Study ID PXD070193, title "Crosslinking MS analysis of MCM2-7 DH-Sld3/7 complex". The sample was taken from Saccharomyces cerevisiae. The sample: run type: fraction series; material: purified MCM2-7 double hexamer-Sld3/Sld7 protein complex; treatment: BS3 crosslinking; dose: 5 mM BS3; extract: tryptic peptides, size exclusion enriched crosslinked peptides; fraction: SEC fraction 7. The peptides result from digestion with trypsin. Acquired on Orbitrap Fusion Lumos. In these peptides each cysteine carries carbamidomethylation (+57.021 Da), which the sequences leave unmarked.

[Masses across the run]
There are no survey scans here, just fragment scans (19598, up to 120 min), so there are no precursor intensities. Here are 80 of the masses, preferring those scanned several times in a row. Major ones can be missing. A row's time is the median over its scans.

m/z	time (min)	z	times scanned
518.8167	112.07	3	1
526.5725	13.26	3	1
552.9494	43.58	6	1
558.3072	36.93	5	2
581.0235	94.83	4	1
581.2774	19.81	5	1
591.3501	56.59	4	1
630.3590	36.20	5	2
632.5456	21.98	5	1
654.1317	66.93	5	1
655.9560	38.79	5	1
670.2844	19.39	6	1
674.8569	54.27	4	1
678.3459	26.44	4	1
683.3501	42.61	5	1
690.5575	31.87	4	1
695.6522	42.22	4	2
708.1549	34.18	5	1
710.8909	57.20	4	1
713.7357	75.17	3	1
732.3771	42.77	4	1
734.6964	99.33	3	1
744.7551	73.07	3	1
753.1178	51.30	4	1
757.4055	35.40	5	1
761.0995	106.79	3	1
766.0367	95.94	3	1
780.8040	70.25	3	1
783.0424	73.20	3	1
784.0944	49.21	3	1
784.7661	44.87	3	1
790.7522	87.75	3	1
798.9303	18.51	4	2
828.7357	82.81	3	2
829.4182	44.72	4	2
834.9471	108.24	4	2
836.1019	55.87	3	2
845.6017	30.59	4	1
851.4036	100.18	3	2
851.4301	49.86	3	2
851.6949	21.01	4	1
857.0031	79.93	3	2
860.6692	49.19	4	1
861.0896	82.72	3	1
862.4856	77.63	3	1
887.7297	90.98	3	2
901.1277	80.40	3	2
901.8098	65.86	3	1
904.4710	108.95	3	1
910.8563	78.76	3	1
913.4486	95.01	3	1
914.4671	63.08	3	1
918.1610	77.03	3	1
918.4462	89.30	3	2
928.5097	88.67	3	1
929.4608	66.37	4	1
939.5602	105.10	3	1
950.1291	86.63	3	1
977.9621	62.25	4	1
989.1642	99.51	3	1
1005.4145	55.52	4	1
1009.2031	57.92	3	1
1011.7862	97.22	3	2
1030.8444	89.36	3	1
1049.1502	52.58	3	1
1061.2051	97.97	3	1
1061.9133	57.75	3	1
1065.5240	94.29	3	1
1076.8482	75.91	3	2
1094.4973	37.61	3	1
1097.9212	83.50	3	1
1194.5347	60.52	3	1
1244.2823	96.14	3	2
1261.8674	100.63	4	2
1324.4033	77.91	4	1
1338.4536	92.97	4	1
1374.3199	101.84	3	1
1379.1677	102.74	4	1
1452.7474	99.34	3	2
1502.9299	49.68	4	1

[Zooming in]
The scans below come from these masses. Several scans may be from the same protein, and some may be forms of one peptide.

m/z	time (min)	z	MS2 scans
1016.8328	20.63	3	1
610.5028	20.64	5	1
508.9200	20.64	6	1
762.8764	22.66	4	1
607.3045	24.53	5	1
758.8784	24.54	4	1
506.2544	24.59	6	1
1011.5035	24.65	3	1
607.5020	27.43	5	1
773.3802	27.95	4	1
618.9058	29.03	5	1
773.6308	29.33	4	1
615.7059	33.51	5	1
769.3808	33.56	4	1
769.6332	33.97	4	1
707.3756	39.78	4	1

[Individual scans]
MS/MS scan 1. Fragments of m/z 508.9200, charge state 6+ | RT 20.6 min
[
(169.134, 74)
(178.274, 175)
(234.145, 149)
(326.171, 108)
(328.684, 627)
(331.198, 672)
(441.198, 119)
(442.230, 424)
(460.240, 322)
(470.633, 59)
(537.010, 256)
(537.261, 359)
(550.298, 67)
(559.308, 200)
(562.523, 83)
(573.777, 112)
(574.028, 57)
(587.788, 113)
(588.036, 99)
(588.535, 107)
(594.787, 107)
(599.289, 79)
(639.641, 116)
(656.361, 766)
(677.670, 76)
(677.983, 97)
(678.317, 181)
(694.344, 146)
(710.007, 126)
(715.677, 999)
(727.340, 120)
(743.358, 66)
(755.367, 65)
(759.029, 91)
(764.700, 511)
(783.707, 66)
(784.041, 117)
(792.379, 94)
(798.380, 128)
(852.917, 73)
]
Proposed sequence: LAEHVTYVHM(ox)HNKQPDLDFTPVEPSK
Conf.: probable, 90%
Could also be: none close
From: DNA replication licensing factor MCM7 (MCM7, P38132)
Matched peaks:
y(2)	234.145
internal PDL	326.171
y(6)++	328.684
y(3)	331.198
internal PDLD	441.198
y(4)-H2O	442.230
y(4)	460.240
b(5)	550.298
y(5)	559.308
b(10)++	599.289
b(16)+++	639.641
y(6)	656.361
b(18)+++	715.677
b(19)+++	764.700
b(20)+++	798.380
b(14)++	852.917

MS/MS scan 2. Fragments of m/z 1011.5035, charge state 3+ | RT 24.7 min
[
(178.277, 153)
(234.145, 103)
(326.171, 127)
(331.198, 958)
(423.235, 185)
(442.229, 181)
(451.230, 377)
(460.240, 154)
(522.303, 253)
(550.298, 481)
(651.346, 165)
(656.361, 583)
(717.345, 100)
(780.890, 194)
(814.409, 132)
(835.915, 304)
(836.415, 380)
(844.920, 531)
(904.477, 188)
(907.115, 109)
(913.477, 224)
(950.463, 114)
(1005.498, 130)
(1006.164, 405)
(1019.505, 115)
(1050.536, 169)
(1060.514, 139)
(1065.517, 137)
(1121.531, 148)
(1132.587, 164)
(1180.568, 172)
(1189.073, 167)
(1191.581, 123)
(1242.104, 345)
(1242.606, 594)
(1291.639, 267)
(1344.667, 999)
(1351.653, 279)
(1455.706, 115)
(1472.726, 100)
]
Compared with scan 1, the neutral mass is about 15.99 Da lighter. Recurring here: scan 1's b(5), y(2), y(3), y(4) and y(6). Shifted by that mass, divided by the ion's charge: scan 1's b(14)++ to 844.920.
Proposed sequence: LAEHVTYVHMHNKQPDLDFTPVEPSK
Conf.: confident, 99%
Could also be: none close
From: DNA replication licensing factor MCM7 (MCM7, P38132)
Matched peaks:
y(2)	234.145
internal PDL	326.171
y(3)	331.198
a(4)	423.235
y(4)-H2O	442.229
b(4)	451.230
y(4)	460.240
a(5)	522.303
b(5)	550.298
b(6)	651.346
y(6)	656.361
b(13)++	780.890
b(7)	814.409
b(14)-H2O++	835.915
b(14)-H2O++ iso1	836.415
b(14)++	844.920
y(8)	904.477
y(23)+++	907.115
b(8)	913.477
precursor-H2O+++	1005.498
y(9)	1019.505
b(9)	1050.536
y(18)++	1060.514
y(10)	1132.587
b(20)-NH3++	1180.568
b(20)++	1189.073
y(20)++	1191.581
y(21)++	1242.104
y(21)++ iso1	1242.606
y(22)++	1291.639
y(12)	1344.667
b(23)++	1351.653
y(13)-NH3	1455.706
y(13)	1472.726

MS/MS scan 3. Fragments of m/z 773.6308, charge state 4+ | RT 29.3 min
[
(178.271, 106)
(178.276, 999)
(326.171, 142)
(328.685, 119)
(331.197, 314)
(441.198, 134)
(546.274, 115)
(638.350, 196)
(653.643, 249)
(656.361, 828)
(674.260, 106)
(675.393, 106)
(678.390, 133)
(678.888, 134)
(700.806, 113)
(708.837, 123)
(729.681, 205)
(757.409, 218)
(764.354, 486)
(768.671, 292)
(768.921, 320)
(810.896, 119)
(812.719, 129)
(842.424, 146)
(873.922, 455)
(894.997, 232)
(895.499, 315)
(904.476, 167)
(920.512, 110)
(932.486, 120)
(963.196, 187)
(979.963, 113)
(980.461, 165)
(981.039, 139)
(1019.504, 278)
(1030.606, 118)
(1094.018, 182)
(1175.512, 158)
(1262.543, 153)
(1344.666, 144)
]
Proposed sequence: LAEHVTYVHM(ox)HNK(ac)QPDLDFTPVEPSK via the M+1 peak
Conf.: likely, 80%
Could also be: none close
From: DNA replication licensing factor MCM7 (MCM7, P38132), if the peptide is right
Matched peaks:
internal PDL	326.171
y(6)++	328.685
y(3)	331.197
internal PDLD	441.198
y(6)-H2O	638.350
b(16)+++	653.643
y(6)	656.361
b(18)+++	729.681
y(7)	757.409
b(14)++	873.922
y(8)	904.476
b(16)++	979.963
b(16)++ iso1	980.461
y(9)	1019.504
b(18)++	1094.018
y(12)	1344.666

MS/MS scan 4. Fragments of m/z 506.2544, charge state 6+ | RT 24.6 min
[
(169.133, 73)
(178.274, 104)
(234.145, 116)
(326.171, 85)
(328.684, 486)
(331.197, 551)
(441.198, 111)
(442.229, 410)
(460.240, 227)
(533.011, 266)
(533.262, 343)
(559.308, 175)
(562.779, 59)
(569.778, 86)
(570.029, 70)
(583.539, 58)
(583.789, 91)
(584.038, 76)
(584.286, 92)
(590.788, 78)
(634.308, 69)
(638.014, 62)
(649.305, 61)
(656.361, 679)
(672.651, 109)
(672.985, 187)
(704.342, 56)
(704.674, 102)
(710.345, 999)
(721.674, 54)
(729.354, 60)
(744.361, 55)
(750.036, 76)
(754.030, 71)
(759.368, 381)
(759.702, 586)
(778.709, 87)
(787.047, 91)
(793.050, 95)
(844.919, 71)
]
The same neutral mass as scan 2, at another charge and at about the same time. Recurring here: that scan's b(14)++, y(2), y(3), y(4) and y(6).
Proposed sequence: LAEHVTYVHMHNKQPDLDFTPVEPSK
Conf.: probable, 90%
Could also be: none close
From: DNA replication licensing factor MCM7 (MCM7, P38132)
Matched peaks:
y(2)	234.145
internal PDL	326.171
y(6)++	328.684
y(3)	331.197
internal PDLD	441.198
y(4)-H2O	442.229
y(4)	460.240
y(5)	559.308
b(16)+++	634.308
y(6)	656.361
b(18)+++	710.345
b(19)+++	759.368
b(19)+++ iso1	759.702
b(20)+++	793.050
b(14)++	844.919

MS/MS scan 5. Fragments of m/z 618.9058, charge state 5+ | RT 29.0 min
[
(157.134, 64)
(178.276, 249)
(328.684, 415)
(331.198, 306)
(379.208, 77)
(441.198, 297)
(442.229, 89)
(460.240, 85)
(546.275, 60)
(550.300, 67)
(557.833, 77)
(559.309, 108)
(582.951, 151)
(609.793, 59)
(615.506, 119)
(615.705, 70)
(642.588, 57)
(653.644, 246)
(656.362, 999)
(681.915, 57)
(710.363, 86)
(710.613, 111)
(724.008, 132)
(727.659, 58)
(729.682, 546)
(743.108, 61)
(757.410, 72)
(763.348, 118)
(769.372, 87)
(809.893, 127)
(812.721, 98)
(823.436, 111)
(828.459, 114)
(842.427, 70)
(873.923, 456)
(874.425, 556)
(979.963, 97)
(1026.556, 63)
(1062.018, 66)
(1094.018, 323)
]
Proposed sequence: LAEHVTYVHM(ox)HNK(ac)QPDLDFTPVEPSK
Conf.: unlikely, 35%
Could also be: none close
From: DNA replication licensing factor MCM7 (MCM7, P38132), if the peptide is right
Matched peaks:
a(2)	157.134
y(6)++	328.684
y(3)	331.198
y(7)++	379.208
internal PDLD	441.198
y(4)-H2O	442.229
y(4)	460.240
b(5)	550.300
y(5)	559.309
b(14)+++	582.951
precursor-NH3^5	615.506
precursor-NH3^5 iso1	615.705
b(16)+++	653.644
y(6)	656.362
b(18)+++	729.682
y(7)	757.410
b(13)++	809.893
b(14)++	873.923
b(14)++ iso1	874.425
b(16)++	979.963
b(18)++	1094.018

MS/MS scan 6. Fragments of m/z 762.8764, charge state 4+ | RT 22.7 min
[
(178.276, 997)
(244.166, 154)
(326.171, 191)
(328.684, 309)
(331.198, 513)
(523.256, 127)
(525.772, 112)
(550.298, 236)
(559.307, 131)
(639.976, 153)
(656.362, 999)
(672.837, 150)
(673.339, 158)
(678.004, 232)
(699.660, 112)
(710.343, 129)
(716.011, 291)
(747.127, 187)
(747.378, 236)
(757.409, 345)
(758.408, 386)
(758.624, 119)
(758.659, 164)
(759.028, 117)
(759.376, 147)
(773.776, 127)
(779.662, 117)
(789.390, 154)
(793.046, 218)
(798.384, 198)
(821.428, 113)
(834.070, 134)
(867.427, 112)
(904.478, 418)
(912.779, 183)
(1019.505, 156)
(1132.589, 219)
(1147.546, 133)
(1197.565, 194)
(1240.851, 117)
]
Same neutral mass as scan 1, at another charge, but 2 min later. The peaks in common include scan 1's b(5), b(20)+++, y(3), y(5), y(6) and y(6)++.
Proposed sequence: LAEHVTYVHM(ox)HNKQPDLDFTPVEPSK
Conf.: probable, 90%
Could also be: none close
From: DNA replication licensing factor MCM7 (MCM7, P38132)
Matched peaks:
internal PDL	326.171
y(6)++	328.684
y(3)	331.198
b(9)++	525.772
b(5)	550.298
y(5)	559.307
y(6)	656.362
y(12)++	672.837
y(12)++ iso1	673.339
y(7)	757.409
precursor-NH3++++	758.624
b(20)+++	798.384
y(8)	904.478
y(9)	1019.505
y(10)	1132.589
b(10)	1197.565

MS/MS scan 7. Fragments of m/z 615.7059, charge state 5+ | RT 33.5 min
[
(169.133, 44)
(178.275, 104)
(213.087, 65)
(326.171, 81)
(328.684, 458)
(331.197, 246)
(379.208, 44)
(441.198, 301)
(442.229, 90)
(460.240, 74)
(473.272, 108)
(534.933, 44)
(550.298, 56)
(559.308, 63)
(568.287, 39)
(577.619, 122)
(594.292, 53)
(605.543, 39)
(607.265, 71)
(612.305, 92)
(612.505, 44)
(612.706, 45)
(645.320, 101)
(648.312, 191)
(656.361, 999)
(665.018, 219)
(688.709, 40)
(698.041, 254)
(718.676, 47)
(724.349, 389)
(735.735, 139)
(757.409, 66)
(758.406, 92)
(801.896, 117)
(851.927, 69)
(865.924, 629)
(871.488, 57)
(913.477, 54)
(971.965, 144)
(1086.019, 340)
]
Proposed sequence: LAEHVTYVHMHNK(ac)QPDLDFTPVEPSK
Conf.: possible, 40%
Could also be: none close
From: DNA replication licensing factor MCM7 (MCM7, P38132), if the peptide is right
Matched peaks:
internal PD	213.087
internal PDL	326.171
y(6)++	328.684
y(3)	331.197
y(7)++	379.208
internal PDLD	441.198
y(4)-H2O	442.229
y(4)	460.240
b(13)+++	534.933
b(5)	550.298
y(5)	559.308
b(14)+++	577.619
precursor-NH3^5	612.305
precursor-NH3^5 iso1	612.505
precursor-NH3^5 iso2	612.706
b(16)+++	648.312
y(6)	656.361
b(18)+++	724.349
y(7)	757.409
b(13)++	801.896
b(14)++	865.924
b(8)	913.477
b(16)++	971.965
b(18)++	1086.019

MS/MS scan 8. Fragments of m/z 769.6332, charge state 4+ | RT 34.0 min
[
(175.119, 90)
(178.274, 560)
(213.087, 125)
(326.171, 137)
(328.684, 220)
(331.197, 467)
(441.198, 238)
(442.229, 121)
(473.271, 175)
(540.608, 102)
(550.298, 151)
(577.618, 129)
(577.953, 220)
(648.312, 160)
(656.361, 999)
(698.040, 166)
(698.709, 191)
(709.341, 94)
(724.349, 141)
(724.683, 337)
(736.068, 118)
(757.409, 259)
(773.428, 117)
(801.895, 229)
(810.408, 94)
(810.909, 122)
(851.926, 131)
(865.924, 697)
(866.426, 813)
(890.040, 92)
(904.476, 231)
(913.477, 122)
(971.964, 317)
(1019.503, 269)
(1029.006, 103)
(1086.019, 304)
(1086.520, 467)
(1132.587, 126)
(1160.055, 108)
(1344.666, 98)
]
Proposed sequence: LAEHVTYVHMHNK(ac)QPDLDFTPVEPSK via the M+1 peak
Conf.: probable, 90%
Could also be: none close
From: DNA replication licensing factor MCM7 (MCM7, P38132)
Matched peaks:
internal PD	213.087
internal PDL	326.171
y(6)++	328.684
y(3)	331.197
internal PDLD	441.198
y(4)-H2O	442.229
b(5)	550.298
b(14)+++	577.618
b(14)+++ iso1	577.953
b(16)+++	648.312
y(6)	656.361
b(18)+++	724.349
b(18)+++ iso1	724.683
y(7)	757.409
b(13)++	801.895
b(14)++	865.924
b(14)++ iso1	866.426
y(8)	904.476
b(8)	913.477
b(16)++	971.964
y(9)	1019.503
b(18)++	1086.019
b(18)++ iso1	1086.520
y(10)	1132.587
y(12)	1344.666

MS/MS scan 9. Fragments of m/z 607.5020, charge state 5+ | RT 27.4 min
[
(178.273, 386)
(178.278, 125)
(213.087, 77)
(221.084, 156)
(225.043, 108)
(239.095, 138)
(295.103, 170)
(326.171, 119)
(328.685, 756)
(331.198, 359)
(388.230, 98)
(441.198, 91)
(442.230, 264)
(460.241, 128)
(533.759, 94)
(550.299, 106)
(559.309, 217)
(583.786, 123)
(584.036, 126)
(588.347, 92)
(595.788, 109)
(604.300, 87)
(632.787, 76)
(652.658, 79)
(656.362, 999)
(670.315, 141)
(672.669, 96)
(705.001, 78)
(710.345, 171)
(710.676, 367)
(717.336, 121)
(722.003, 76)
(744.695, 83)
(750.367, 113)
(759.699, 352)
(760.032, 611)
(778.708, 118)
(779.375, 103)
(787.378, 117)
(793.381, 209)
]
Relative to scan 2, the neutral mass is about 0.98 Da heavier. Recurring here: scan 2's b(5), y(3), y(4) and y(6).
Proposed sequence: LAEHVTYVHMHN(deam)KQPDLDFTPVEPSK
Conf.: likely, 70%
Could also be: LAEHVTYVHMHNKQ(deam)PDLDFTPVEPSK [unlikely, 10%]
Positional isomers that this scan does not fully resolve.
From: DNA replication licensing factor MCM7 (MCM7, P38132), if the peptide is right
Matched peaks (top candidate):
internal PD	213.087
internal PDL	326.171
y(6)++	328.685
y(3)	331.198
internal PDLD	441.198
y(4)-H2O	442.230
y(4)	460.241
b(5)	550.299
y(5)	559.309
y(6)	656.362
b(18)+++	710.676
b(12)++	717.336
b(19)+++	759.699
b(19)+++ iso1	760.032
b(20)+++	793.381

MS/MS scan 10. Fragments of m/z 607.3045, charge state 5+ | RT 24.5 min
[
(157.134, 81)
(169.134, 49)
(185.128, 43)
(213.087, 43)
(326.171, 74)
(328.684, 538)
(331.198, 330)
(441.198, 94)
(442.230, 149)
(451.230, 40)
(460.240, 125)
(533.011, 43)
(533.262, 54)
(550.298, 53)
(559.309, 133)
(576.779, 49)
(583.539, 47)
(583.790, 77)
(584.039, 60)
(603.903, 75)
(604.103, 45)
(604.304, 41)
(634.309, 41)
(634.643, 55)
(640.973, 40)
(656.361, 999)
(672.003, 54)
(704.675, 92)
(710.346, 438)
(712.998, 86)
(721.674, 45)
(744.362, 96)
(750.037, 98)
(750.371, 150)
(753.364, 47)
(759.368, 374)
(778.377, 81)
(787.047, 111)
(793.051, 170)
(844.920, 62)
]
The same neutral mass as scan 2, in a different charge state and at about the same time. Shared peaks include that scan's b(4), b(5), b(14)++, y(3), y(4) and y(6).
Proposed sequence: LAEHVTYVHMHNKQPDLDFTPVEPSK
Conf.: confident, 99%
Could also be: none close
From: DNA replication licensing factor MCM7 (MCM7, P38132)
Matched peaks:
a(2)	157.134
b(2)	185.128
internal PD	213.087
internal PDL	326.171
y(6)++	328.684
y(3)	331.198
internal PDLD	441.198
y(4)-H2O	442.230
b(4)	451.230
y(4)	460.240
b(5)	550.298
y(5)	559.309
precursor-NH3^5	603.903
precursor-NH3^5 iso1	604.103
precursor-NH3^5 iso2	604.304
b(16)+++	634.309
b(16)+++ iso1	634.643
y(6)	656.361
b(17)+++	672.003
b(18)+++	710.346
b(19)+++	759.368
b(20)+++	793.051
b(14)++	844.920

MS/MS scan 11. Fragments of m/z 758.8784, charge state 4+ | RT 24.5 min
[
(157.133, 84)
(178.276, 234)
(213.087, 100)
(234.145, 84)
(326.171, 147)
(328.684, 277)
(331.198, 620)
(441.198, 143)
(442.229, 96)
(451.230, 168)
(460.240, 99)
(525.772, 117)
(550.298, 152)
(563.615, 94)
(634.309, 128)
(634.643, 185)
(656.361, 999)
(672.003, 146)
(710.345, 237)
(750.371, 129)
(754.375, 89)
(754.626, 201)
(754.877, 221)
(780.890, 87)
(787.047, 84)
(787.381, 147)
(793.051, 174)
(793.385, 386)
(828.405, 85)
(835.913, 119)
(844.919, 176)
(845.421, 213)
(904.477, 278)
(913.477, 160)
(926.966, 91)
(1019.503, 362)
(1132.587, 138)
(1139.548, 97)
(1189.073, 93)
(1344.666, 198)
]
Same neutral mass as scan 10, at another charge and at about the same time. The peaks in common include that scan's b(16)+++, b(17)+++, b(18)+++, b(20)+++, y(3), y(4), y(6) and y(6)++.
Proposed sequence: LAEHVTYVHMHNKQPDLDFTPVEPSK
Conf.: confident, 99%
Could also be: none close
From: DNA replication licensing factor MCM7 (MCM7, P38132)
Matched peaks:
a(2)	157.133
internal PD	213.087
y(2)	234.145
internal PDL	326.171
y(6)++	328.684
y(3)	331.198
internal PDLD	441.198
y(4)-H2O	442.229
b(4)	451.230
y(4)	460.240
b(9)++	525.772
b(5)	550.298
b(14)+++	563.615
b(16)+++	634.309
b(16)+++ iso1	634.643
y(6)	656.361
b(17)+++	672.003
b(18)+++	710.345
precursor-H2O++++	754.375
precursor-NH3++++	754.626
precursor-NH3++++ iso1	754.877
b(13)++	780.890
b(20)+++	793.051
b(20)+++ iso1	793.385
y(21)+++	828.405
b(14)-H2O++	835.913
b(14)++	844.919
b(14)++ iso1	845.421
y(8)	904.477
b(8)	913.477
y(9)	1019.503
y(10)	1132.587
b(20)++	1189.073
y(12)	1344.666

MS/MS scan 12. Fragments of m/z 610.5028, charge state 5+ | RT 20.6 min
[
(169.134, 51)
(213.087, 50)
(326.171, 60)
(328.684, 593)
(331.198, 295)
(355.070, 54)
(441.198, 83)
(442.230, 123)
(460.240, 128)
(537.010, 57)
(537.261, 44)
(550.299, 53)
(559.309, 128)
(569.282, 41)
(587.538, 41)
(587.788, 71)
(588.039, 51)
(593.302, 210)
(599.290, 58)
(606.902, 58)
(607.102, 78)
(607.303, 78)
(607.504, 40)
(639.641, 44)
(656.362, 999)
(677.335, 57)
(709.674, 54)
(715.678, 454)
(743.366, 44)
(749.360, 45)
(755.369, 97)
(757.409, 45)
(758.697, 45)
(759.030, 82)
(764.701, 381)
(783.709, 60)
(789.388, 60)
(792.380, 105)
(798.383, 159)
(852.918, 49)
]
The same neutral mass as scan 6, at another charge, but 2 min earlier. Recurring here: scan 6's b(5), b(20)+++, y(3), y(5), y(6), y(6)++ and y(7).
Proposed sequence: LAEHVTYVHM(ox)HNKQPDLDFTPVEPSK
Conf.: probable, 90%
Could also be: none close
From: DNA replication licensing factor MCM7 (MCM7, P38132)
Matched peaks:
internal PD	213.087
internal PDL	326.171
y(6)++	328.684
y(3)	331.198
internal PDLD	441.198
y(4)-H2O	442.230
y(4)	460.240
b(5)	550.299
y(5)	559.309
b(10)++	599.290
precursor-H2O^5	606.902
precursor-NH3^5	607.102
precursor-NH3^5 iso1	607.303
precursor-NH3^5 iso2	607.504
b(16)+++	639.641
y(6)	656.362
b(17)+++	677.335
b(18)+++	715.678
y(7)	757.409
b(19)+++	764.701
b(20)+++	798.383
b(14)++	852.918

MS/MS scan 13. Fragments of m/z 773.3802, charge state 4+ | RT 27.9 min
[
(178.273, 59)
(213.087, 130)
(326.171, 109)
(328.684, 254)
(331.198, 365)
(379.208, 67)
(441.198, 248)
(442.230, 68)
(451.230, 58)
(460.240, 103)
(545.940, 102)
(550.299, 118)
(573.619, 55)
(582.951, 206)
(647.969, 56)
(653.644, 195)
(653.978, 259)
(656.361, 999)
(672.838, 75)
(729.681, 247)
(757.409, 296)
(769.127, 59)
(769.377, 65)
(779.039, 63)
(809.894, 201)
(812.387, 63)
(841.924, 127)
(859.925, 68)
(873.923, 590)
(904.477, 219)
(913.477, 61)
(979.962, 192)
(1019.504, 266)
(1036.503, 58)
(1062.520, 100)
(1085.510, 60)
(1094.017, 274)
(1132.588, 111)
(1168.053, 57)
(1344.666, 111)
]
Compared with scan 12, this peptide measures about 42.01 Da heavier. Recurring here: scan 12's b(5), y(3), y(4), y(6), y(6)++ and y(7). Shifted by that mass, divided by the ion's charge: scan 12's b(14)++ to 873.923, b(16)+++ to 653.644, b(18)+++ to 729.681, b(20)+++ to 812.387.
Proposed sequence: LAEHVTYVHM(ox)HNK(ac)QPDLDFTPVEPSK
Conf.: probable, 85%
Could also be: none close
From: DNA replication licensing factor MCM7 (MCM7, P38132)
Matched peaks:
internal PD	213.087
internal PDL	326.171
y(6)++	328.684
y(3)	331.198
y(7)++	379.208
internal PDLD	441.198
y(4)-H2O	442.230
b(4)	451.230
y(4)	460.240
b(5)	550.299
b(14)+++	582.951
b(16)+++	653.644
b(16)+++ iso1	653.978
y(6)	656.361
y(12)++	672.838
b(18)+++	729.681
y(7)	757.409
precursor-NH3++++	769.127
precursor-NH3++++ iso1	769.377
b(13)++	809.894
b(20)+++	812.387
b(14)++	873.923
y(8)	904.477
b(8)	913.477
b(16)++	979.962
y(9)	1019.504
b(17)++	1036.503
b(18)-NH3++	1085.510
b(18)++	1094.017
y(10)	1132.588
y(12)	1344.666

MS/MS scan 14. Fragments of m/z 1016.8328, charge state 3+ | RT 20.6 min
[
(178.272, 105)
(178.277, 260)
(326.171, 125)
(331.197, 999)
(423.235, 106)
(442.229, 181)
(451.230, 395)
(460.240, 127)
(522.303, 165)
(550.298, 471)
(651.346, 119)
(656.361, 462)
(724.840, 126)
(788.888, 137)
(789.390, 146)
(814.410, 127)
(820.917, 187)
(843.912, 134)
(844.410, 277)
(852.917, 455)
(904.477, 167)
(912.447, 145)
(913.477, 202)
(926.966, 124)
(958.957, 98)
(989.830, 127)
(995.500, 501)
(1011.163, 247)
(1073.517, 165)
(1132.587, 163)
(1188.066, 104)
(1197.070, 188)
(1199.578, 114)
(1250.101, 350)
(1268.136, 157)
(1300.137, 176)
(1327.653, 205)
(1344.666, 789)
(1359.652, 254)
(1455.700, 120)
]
The same neutral mass as scan 6, in a different charge state, but 2 min earlier. Recurring here: that scan's b(5), y(3), y(6), y(8) and y(10).
Proposed sequence: LAEHVTYVHM(ox)HNKQPDLDFTPVEPSK
Conf.: confident, 98%
Could also be: none close
From: DNA replication licensing factor MCM7 (MCM7, P38132)
Matched peaks:
internal PDL	326.171
y(3)	331.197
a(4)	423.235
y(4)-H2O	442.229
b(4)	451.230
y(4)	460.240
a(5)	522.303
b(5)	550.298
b(6)	651.346
y(6)	656.361
b(12)++	724.840
b(13)++	788.888
b(13)++ iso1	789.390
b(7)	814.410
b(14)-H2O++	843.912
b(14)-NH3++	844.410
b(14)++	852.917
y(8)	904.477
y(23)+++	912.447
b(8)	913.477
b(16)++	958.957
precursor-CH4SO+++	995.500
precursor-NH3+++	1011.163
y(10)	1132.587
b(20)-H2O++	1188.066
b(20)++	1197.070
y(20)++	1199.578
y(21)++	1250.101
y(12)	1344.666
b(23)++	1359.652
y(13)-NH3	1455.700

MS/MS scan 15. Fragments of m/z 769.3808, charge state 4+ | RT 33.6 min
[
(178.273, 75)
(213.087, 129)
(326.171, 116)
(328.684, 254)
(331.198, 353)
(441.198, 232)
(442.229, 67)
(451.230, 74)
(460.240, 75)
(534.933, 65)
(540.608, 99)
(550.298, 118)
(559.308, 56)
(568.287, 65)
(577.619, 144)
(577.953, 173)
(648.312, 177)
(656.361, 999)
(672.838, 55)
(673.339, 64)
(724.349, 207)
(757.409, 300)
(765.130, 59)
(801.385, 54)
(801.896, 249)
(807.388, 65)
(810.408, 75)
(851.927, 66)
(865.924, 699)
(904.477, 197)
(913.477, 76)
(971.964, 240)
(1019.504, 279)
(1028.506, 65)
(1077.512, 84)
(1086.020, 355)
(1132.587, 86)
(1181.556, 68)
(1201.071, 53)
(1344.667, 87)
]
Relative to scan 13, the neutral mass is about 16.00 Da lighter. Recurring here: scan 13's y(6), y(6)++, y(7), y(8), y(9), y(10), y(12) and y(12)++. Moved by the same mass, divided by the ion's charge: scan 13's b(13)++ to 801.896, b(14)++ to 865.924, b(14)+++ to 577.619, b(16)++ to 971.964, b(16)+++ to 648.312.
Proposed sequence: LAEHVTYVHMHNK(ac)QPDLDFTPVEPSK
Conf.: probable, 85%
Could also be: none close
From: DNA replication licensing factor MCM7 (MCM7, P38132)
Matched peaks:
internal PD	213.087
internal PDL	326.171
y(6)++	328.684
y(3)	331.198
internal PDLD	441.198
y(4)-H2O	442.229
b(4)	451.230
y(4)	460.240
b(13)+++	534.933
b(5)	550.298
y(5)	559.308
b(14)+++	577.619
b(14)+++ iso1	577.953
b(16)+++	648.312
y(6)	656.361
y(12)++	672.838
y(12)++ iso1	673.339
b(18)+++	724.349
y(7)	757.409
precursor-NH3++++	765.130
b(13)++	801.896
b(14)++	865.924
y(8)	904.477
b(8)	913.477
b(16)++	971.964
y(9)	1019.504
b(17)++	1028.506
b(18)-NH3++	1077.512
b(18)++	1086.020
y(10)	1132.587
b(20)-H2O++	1201.071
y(12)	1344.667

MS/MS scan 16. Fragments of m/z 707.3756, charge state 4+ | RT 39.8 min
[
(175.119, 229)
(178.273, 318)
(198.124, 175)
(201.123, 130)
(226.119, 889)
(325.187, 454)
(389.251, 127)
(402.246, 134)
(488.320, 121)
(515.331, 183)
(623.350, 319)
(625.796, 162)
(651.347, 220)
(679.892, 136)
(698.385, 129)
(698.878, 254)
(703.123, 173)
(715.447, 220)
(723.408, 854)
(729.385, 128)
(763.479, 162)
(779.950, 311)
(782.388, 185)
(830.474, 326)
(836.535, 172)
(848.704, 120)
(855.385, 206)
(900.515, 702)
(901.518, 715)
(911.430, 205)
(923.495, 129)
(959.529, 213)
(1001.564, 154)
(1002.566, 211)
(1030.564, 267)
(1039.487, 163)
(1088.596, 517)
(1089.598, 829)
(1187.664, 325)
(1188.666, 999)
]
Proposed sequence: TAIHEVMEQQTISISKAGINTTLNAR
Conf.: probable, 90%
Could also be: none close
From: DNA replication licensing factor MCM7 (MCM7, P38132)
Matched peaks:
y(1)	175.119
y(12)++	623.350
b(11)-H2O++	625.796
b(6)	651.347
y(13)++	679.892
precursor-NH3++++	703.123
y(14)++	723.408
y(15)++	779.950
b(7)	782.388
y(16)++	830.474
b(8)	911.430
y(9)	959.529
y(10)	1030.564
b(9)	1039.487

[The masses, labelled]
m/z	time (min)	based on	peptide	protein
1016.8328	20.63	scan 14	LAEHVTYVHM(ox)HNKQPDLDFTPVEPSK	MCM7
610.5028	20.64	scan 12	LAEHVTYVHM(ox)HNKQPDLDFTPVEPSK	MCM7
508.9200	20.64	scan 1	LAEHVTYVHM(ox)HNKQPDLDFTPVEPSK	MCM7
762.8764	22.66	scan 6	LAEHVTYVHM(ox)HNKQPDLDFTPVEPSK	MCM7
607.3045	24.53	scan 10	LAEHVTYVHMHNKQPDLDFTPVEPSK	MCM7
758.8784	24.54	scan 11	LAEHVTYVHMHNKQPDLDFTPVEPSK	MCM7
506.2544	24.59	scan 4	LAEHVTYVHMHNKQPDLDFTPVEPSK	MCM7
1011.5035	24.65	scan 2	LAEHVTYVHMHNKQPDLDFTPVEPSK	MCM7
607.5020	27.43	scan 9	LAEHVTYVHMHN(deam)KQPDLDFTPVEPSK (uncertain)	MCM7, if the peptide is right
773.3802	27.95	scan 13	LAEHVTYVHM(ox)HNK(ac)QPDLDFTPVEPSK	MCM7
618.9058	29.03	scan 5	LAEHVTYVHM(ox)HNK(ac)QPDLDFTPVEPSK (only a guess)	MCM7, if the peptide is right
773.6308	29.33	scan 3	LAEHVTYVHM(ox)HNK(ac)QPDLDFTPVEPSK via the M+1 peak (uncertain)	MCM7, if the peptide is right
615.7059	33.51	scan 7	LAEHVTYVHMHNK(ac)QPDLDFTPVEPSK (only a guess)	MCM7, if the peptide is right
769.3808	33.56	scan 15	LAEHVTYVHMHNK(ac)QPDLDFTPVEPSK	MCM7
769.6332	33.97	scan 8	LAEHVTYVHMHNK(ac)QPDLDFTPVEPSK via the M+1 peak	MCM7
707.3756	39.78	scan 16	TAIHEVMEQQTISISKAGINTTLNAR	MCM7

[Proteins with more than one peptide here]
- Scans 1, 2, 4, 6, 8, 10, 11, 12, 13, 14, 15 and 16: 2 peptides of DNA replication licensing factor MCM7 (MCM7, P38132). These scans cover residues 535-560 and 612-637 of its 845 residues. Scans 3, 5, 7 and 9 may belong here too.